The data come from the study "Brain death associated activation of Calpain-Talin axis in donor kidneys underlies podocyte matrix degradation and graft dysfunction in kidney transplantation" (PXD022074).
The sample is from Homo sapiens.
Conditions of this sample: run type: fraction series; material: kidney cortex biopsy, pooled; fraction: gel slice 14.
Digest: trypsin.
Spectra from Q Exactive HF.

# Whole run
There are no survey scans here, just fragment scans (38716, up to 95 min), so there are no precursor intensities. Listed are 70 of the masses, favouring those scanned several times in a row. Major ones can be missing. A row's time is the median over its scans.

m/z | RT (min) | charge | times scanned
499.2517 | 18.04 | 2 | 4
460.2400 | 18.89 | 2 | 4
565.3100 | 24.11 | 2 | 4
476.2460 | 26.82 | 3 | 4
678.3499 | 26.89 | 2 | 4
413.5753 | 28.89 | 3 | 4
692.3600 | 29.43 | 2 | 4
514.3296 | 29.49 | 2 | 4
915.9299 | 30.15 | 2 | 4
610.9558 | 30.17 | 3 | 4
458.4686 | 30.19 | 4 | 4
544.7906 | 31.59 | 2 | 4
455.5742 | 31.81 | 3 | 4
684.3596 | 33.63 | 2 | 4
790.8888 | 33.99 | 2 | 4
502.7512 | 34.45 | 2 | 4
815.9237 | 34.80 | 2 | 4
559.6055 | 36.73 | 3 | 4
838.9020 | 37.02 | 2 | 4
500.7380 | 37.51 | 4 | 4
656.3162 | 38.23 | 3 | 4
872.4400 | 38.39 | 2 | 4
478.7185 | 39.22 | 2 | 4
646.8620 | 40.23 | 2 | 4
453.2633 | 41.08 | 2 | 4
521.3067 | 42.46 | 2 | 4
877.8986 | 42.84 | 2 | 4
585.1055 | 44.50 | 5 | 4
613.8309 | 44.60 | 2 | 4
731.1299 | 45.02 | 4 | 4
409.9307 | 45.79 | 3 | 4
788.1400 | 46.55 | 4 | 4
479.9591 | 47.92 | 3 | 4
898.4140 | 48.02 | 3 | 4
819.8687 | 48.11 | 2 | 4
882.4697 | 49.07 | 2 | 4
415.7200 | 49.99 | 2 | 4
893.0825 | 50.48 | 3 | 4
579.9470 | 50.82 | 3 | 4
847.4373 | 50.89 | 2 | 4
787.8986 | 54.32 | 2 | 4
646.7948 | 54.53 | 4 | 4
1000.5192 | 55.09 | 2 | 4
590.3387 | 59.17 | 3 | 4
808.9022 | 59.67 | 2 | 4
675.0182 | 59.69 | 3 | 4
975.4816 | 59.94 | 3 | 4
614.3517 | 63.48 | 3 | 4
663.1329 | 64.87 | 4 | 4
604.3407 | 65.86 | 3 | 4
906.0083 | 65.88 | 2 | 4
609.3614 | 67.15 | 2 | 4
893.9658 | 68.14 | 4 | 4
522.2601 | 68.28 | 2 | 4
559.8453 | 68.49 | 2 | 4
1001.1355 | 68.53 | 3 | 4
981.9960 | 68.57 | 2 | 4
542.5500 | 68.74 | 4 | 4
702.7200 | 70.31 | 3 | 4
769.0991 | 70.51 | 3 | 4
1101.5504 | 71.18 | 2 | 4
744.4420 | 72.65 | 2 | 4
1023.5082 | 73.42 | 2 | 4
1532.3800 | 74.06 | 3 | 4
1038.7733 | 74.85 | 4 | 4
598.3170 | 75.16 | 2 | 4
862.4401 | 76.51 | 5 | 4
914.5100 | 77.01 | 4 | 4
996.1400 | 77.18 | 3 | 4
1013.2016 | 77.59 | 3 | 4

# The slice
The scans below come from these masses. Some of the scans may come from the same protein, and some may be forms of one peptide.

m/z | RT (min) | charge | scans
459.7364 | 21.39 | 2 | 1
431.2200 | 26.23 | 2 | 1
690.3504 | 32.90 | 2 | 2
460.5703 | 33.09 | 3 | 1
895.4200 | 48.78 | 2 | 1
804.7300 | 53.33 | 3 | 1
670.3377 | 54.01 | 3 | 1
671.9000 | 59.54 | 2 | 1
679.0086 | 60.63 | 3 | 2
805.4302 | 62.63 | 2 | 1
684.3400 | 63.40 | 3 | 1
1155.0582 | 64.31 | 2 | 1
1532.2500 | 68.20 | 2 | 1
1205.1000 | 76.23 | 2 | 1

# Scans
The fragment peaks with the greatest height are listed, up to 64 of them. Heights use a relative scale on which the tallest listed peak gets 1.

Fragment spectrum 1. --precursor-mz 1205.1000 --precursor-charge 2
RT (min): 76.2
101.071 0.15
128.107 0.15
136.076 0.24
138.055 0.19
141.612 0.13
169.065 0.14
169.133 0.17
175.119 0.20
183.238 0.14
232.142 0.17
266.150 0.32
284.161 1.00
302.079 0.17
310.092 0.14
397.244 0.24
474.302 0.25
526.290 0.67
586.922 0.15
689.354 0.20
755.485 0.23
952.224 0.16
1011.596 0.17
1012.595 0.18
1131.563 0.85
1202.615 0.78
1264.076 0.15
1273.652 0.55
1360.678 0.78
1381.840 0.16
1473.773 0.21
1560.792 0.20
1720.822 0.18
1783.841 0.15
Proposed sequence: (ac)-LQLEYC(cam)SLSAASC(cam)EPLASVLR
Conf.: 85%
Interpreted peaks:
b2 284.16
y10 1131.56
y13 1360.68
y11 1202.62
b4 526.29
y12 1273.65
b2-H2O 266.15
y4 474.30
b3 397.24
Imm-Y 136.08
y7 755.49
y14 1473.77
y1 175.12
b5 689.35
y15 1560.79
y16 1720.82
a1 128.11
Imm-Q 101.07

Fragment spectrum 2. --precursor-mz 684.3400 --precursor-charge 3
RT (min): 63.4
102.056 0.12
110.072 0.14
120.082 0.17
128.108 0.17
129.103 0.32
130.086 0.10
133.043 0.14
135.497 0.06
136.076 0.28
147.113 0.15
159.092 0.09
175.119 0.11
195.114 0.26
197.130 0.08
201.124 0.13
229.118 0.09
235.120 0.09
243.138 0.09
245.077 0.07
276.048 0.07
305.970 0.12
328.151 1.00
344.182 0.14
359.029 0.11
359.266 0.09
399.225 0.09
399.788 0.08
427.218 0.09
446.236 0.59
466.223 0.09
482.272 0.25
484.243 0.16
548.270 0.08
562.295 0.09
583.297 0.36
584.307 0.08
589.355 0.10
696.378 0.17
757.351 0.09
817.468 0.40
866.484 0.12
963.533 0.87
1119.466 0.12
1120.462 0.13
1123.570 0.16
Proposed sequence: (ac)-LGDVGMAELC(cam)PGLLHPSSR
Conf.: 90%
Interpreted peaks:
b3 328.15
y9 963.53
y4 446.24
y5 583.30
b2-H2O 195.11
y9++ 482.27
a1 128.11
y6 696.38
b5 484.24
y10 1123.57
Imm-H 110.07
Imm-C(cam) 133.04
Imm-E 102.06
y8 866.48
y1 175.12
a4 399.23
internal-HP 235.12
b4 427.22

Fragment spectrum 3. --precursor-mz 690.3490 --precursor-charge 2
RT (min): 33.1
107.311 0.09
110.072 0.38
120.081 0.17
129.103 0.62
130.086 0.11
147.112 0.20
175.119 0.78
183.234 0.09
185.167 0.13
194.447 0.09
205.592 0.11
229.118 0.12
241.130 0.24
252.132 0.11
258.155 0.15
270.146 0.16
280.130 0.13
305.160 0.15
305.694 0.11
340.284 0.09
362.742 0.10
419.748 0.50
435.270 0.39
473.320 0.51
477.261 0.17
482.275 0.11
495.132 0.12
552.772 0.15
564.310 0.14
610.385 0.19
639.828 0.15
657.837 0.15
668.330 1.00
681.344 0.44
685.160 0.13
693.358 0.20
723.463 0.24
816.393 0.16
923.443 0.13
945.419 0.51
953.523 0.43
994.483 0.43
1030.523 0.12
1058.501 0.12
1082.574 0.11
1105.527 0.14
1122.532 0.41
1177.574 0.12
Proposed sequence: TRQATEEELFR
Conf.: 99%
Interpreted peaks:
y1 175.12
b8 945.42
prec-H2O++ 681.34
y8 994.48
y9 1122.53
y3 435.27
b2-NH3 241.13
y5 693.36
Imm-F 120.08
b7 816.39
b2 258.16
y10++ 639.83
y2-NH3 305.16
y9-H2O++ 552.77
y4 564.31
y9-NH3 1105.53
y7 923.44
b9 1058.50

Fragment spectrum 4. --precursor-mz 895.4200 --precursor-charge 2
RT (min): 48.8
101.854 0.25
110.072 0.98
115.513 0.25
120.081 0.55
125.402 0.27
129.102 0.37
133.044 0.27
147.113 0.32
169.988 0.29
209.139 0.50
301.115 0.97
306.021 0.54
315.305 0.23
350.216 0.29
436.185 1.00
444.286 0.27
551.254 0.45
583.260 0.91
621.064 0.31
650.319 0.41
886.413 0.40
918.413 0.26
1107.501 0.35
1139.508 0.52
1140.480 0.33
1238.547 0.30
Proposed sequence: NGEIHVDNIDVFC(cam)EK selected as M+1
Conf.: 99%
Interpreted peaks:
y3 436.19
Imm-H 110.07
b3 301.12
y4 583.26
Imm-F 120.08
y9 1139.51
b5 551.25
b6 650.32
prec-NH3++ 886.41
y1-H2O 129.10
b10 1107.50
y1 147.11
internal-IHV 350.22
Imm-C(cam) 133.04

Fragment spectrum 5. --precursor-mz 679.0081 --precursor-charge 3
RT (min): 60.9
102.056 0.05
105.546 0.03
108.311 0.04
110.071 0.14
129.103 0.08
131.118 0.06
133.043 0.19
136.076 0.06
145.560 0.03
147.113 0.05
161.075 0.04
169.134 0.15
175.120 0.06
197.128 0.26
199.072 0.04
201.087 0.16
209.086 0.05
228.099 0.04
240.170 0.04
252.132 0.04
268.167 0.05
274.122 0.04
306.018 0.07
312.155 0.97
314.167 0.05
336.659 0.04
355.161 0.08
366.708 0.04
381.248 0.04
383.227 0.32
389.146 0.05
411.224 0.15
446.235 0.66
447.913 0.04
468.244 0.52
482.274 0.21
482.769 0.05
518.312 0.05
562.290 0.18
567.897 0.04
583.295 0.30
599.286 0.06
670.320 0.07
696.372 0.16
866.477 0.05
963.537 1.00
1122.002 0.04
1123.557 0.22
Compared with scan 2, the neutral mass is about 16.00 Da lighter. Recurring here: scan 2's y1, y4, y5, y6, y8, y9, y9++ and y10. Shifted by that mass: scan 2's b3 to 312.16, b4 to 411.22, b5 to 468.24.
Proposed sequence: (+26)-LGDVGMAELC(cam)PGLLHPSSR
Conf.: 90%
Interpreted peaks:
y9 963.54
b3 312.16
y4 446.24
b5 468.24
a4 383.23
y5 583.30
b2 197.13
y10 1123.56
y9++ 482.27
Imm-C(cam) 133.04
y10++ 562.29
internal-AE 201.09
y6 696.37
b4 411.22
a2 169.13
Imm-H 110.07
b7 670.32
b6 599.29
y1 175.12
internal-PGLLH 518.31
internal-GMAE 389.15
internal-PGL 268.17
Imm-E 102.06
y8 866.48
internal-PGLL 381.25
internal-LC(cam) 274.12

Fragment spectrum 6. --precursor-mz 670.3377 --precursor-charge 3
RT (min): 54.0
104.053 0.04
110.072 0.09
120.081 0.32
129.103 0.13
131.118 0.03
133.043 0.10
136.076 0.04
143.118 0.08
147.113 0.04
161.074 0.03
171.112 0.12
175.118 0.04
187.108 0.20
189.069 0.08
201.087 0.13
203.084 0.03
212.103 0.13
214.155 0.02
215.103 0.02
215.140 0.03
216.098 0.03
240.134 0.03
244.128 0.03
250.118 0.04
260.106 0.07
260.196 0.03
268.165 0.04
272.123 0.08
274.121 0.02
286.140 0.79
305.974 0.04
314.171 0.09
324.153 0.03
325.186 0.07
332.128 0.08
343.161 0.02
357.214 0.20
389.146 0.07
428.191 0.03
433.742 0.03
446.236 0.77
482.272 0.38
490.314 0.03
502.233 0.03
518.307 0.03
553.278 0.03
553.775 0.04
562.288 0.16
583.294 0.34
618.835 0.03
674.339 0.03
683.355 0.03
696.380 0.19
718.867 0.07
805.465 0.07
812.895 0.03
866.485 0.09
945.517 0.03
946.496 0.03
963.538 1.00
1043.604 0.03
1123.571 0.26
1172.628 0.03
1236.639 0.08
Compared with scan 5, the neutral mass is about 26.01 Da lighter. The peaks in common include that scan's y4, y5, y6, y8, y9, y9++, y10 and y10++. Shifted by that mass: that scan's b2 to 171.11, b3 to 286.14.
Proposed sequence: LGDVGMAELC(cam)PGLLHPSSR
Conf.: 99%
Interpreted peaks:
y9 963.54
b3 286.14
y4 446.24
y9++ 482.27
y5 583.29
y10 1123.57
internal-DV-CO 187.11
y6 696.38
y10++ 562.29
internal-AE 201.09
b2 171.11
Imm-C(cam) 133.04
internal-AEL 314.17
Imm-H 110.07
y8 866.49
internal-MAE 332.13
a2 143.12
y11 1236.64
internal-GDV 272.12
internal-GM 189.07
internal-GMAE 389.15
internal-GMA 260.11
y13++ 718.87
y1 175.12
Imm-M 104.05
y10-NH3++ 553.78
internal-PGL 268.17
y8++ 433.74
internal-GM-CO 161.07
internal-PGLLH 518.31
y11++ 618.84
y10-H2O++ 553.28
y15++ 812.90
internal-MA 203.08
y12-H2O++ 674.34
y12++ 683.36
y9-H2O 945.52
internal-DV 215.10
internal-LC(cam) 274.12

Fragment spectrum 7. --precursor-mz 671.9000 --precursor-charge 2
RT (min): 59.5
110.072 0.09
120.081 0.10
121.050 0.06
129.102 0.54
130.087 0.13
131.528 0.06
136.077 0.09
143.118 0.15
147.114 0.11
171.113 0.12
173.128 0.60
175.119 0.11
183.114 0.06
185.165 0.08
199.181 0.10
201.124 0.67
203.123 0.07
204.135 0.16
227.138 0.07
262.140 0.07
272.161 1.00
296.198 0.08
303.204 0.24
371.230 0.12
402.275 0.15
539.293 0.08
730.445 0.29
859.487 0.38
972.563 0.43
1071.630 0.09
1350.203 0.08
Proposed sequence: SLAVLEGASLVVGK
Conf.: 99%
Interpreted peaks:
b3 272.16
b2 201.12
a2 173.13
y1-H2O 129.10
y10 972.56
y9 859.49
y8 730.45
y3 303.20
y2 204.14
internal-AV-CO 143.12
y4 402.28
y1-NH3 130.09
b4 371.23
internal-AV 171.11
y1 147.11
y11 1071.63
b2-H2O 183.11

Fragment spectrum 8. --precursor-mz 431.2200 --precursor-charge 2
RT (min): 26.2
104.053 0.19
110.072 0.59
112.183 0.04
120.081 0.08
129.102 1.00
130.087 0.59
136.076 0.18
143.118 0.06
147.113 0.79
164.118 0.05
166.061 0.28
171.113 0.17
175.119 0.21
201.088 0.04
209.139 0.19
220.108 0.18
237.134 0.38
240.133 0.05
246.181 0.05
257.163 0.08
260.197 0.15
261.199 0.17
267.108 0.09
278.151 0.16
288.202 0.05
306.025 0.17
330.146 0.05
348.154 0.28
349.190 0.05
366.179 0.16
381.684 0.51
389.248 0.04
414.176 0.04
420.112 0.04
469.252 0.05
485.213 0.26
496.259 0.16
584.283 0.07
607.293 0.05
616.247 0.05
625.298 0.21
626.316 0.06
Proposed sequence: VHEFAMK
Conf.: 99%
Interpreted peaks:
y1-H2O 129.10
y1 147.11
Imm-H 110.07
y1-NH3 130.09
y6++ 381.68
b2 237.13
internal-EFA 348.15
internal-HEFA 485.21
y5 625.30
Imm-M 104.05
a2 209.14
y2 278.15
y4 496.26
b3 366.18
internal-HE 267.11
Imm-F 120.08
b5 584.28
y3 349.19
internal-EFA-H2O 330.15
y5-H2O 607.29
internal-HEF 414.18

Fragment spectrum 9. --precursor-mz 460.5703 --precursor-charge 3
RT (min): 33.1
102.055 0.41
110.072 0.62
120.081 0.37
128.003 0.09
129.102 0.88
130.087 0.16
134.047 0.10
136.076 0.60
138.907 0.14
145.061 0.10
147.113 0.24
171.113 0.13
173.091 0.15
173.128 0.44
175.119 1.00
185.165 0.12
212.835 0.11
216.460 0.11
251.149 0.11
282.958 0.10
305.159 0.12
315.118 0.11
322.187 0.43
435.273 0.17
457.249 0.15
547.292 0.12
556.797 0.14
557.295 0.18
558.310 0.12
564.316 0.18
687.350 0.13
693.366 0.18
Same neutral mass as scan 3, at another charge and at about the same time. Recurring here: scan 3's y1, y3, y4 and y5.
Proposed sequence: TRQATEEELFR
Conf.: 99%
Interpreted peaks:
y1 175.12
y2 322.19
Imm-E 102.06
Imm-F 120.08
y5 693.37
y4 564.32
y3 435.27
b4 457.25
b6 687.35
y2-NH3 305.16
y4-NH3 547.29
b5 558.31

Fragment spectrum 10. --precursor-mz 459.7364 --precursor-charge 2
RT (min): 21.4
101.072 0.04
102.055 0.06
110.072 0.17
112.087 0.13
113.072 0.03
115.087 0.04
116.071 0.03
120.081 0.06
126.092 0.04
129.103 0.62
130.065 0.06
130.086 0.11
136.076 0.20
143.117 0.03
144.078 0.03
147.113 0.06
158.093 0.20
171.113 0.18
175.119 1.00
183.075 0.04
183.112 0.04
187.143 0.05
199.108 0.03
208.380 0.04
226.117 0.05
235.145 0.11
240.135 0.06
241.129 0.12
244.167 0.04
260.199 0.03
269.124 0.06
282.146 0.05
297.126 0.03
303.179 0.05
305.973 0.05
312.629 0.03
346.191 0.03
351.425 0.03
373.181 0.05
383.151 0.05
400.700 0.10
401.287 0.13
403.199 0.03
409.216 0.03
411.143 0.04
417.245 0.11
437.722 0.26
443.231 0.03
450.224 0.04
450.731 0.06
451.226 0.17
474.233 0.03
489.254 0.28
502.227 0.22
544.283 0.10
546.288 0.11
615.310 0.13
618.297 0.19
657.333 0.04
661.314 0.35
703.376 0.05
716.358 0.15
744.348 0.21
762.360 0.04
Proposed sequence: TRDELER
Conf.: 99%
Interpreted peaks:
y1 175.12
y5 661.31
b4 502.23
b6 744.35
y1-NH3 158.09
prec-NH3++ 451.23
a6 716.36
Imm-R-NH3 112.09
b5 615.31
b2-NH3 241.13
y4 546.29
y3 417.25
y6-NH3++ 400.70
Imm-E 102.06
prec-H2O++ 450.73
b3 373.18
a4 474.23
y6++ 409.22

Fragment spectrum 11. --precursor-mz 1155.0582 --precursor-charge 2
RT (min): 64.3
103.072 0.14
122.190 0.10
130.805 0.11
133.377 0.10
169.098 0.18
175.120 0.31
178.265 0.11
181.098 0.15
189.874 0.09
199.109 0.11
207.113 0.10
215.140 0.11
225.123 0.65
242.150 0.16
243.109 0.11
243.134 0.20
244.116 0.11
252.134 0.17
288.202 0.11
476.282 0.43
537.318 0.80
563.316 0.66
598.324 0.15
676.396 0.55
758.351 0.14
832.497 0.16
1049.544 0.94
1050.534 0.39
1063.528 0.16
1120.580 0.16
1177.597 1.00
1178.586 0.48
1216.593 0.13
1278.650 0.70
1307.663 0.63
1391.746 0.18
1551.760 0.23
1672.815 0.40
Proposed sequence: (ac)-LSLQNC(cam)C(cam)LTGAGC(cam)GVLSSTLR
Conf.: 85%
Interpreted peaks:
y12 1177.60
y10 1049.54
y13 1278.65
y5 563.32
b2-H2O 225.12
y6 676.40
y4 476.28
y1 175.12
y15 1551.76
b2 243.13
y14 1391.75
y8 832.50
internal-LQ 242.15
y11 1120.58
b5 598.32
b6 758.35
y2 288.20
internal-QN 243.11
a2 215.14

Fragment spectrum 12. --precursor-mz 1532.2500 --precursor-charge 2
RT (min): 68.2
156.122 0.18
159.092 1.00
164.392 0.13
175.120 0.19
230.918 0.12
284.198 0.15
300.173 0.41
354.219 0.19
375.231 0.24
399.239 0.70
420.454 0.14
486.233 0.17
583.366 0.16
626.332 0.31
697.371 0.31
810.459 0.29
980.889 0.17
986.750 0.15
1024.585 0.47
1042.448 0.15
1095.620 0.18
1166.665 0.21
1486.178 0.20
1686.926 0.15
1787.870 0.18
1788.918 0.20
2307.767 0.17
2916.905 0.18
Proposed sequence: VLWLADC(cam)DVSDSSC(cam)SSLAATLLANHSLR selected as M+2
Conf.: 90%
Interpreted peaks:
Imm-W 159.09
b3 399.24
y9 1024.59
y6 697.37
y5 626.33
y7 810.46
y3 375.23
y11 1166.67
y1 175.12
y10 1095.62
internal-WLAD 486.23
b5 583.37

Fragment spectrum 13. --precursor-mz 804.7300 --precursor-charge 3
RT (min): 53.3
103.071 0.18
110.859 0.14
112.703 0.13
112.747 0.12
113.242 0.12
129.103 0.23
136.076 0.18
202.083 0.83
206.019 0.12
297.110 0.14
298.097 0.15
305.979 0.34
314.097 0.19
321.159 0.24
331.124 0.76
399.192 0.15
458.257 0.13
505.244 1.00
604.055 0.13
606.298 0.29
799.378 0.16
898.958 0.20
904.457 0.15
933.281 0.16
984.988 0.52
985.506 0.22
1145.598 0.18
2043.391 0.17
Proposed sequence: SNELGDVGVHC(cam)VLQGLQTPSC(pam)K
Conf.: 40%
Interpreted peaks:
y4 505.24
b2 202.08
b3 331.12
y18++ 984.99
y5 606.30
y2 321.16
y1-H2O 129.10
y16++ 898.96
b3-NH3 314.10
y10 1145.60
y8 904.46
internal-HC(cam) 298.10

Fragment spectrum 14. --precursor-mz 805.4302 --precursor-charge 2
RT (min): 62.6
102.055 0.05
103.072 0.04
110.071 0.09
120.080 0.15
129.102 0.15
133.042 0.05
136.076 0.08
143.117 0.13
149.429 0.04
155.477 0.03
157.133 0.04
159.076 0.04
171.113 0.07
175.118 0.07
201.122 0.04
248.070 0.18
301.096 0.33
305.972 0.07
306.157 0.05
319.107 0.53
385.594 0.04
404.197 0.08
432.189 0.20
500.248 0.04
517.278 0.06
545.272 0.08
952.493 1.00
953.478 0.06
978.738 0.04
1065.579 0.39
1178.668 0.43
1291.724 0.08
Proposed sequence: C(cam)SAILLPTTAYMLR
Conf.: 90%
Interpreted peaks:
y8 952.49
b3 319.11
y10 1178.67
y9 1065.58
b3-H2O 301.10
b4 432.19
b2 248.07
Imm-Y 136.08
y11 1291.72
a4 404.20
b5 545.27
y1 175.12
a5 517.28
a1 133.04
internal-SA 159.08

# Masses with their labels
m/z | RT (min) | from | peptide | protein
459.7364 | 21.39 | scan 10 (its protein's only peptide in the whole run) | TRDELER | NF2 (or a close relative) (rests on one peptide)
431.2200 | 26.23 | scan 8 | VHEFAMK | AMDHD1
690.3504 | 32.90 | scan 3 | TRQATEEELFR | AMDHD1
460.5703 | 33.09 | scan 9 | TRQATEEELFR | AMDHD1
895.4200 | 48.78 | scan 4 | NGEIHVDNIDVFC(cam)EK selected as M+1 | AMDHD1
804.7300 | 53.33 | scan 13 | SNELGDVGVHC(cam)VLQGLQTPSC(pam)K (only a guess) | RNH1, if the peptide is right
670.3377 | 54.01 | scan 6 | LGDVGMAELC(cam)PGLLHPSSR | RNH1
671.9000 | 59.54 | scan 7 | SLAVLEGASLVVGK | AMDHD1
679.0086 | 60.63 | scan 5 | (+26)-LGDVGMAELC(cam)PGLLHPSSR | RNH1
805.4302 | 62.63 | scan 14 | C(cam)SAILLPTTAYMLR | AMDHD1
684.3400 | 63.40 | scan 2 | (ac)-LGDVGMAELC(cam)PGLLHPSSR | RNH1
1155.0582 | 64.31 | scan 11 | (ac)-LSLQNC(cam)C(cam)LTGAGC(cam)GVLSSTLR | RNH1
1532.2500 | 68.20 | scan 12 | VLWLADC(cam)DVSDSSC(cam)SSLAATLLANHSLR selected as M+2 | RNH1
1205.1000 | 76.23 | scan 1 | (ac)-LQLEYC(cam)SLSAASC(cam)EPLASVLR | RNH1

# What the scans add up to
- Scans 1, 2, 5, 6, 11 and 12: 4 peptides of Ribonuclease inhibitor (RNH1, P13489). These scans cover residues 90-110, 147-167, 239-257 and 374-401 of its 461 residues. Scan 13 may belong here too.
- Scans 3, 4, 7, 8, 9 and 14: 5 peptides of Probable imidazolonepropionase (AMDHD1, Q96NU7). These scans cover residues 33-46, 97-103, 126-136, 221-235 and 300-313 of its 426 residues.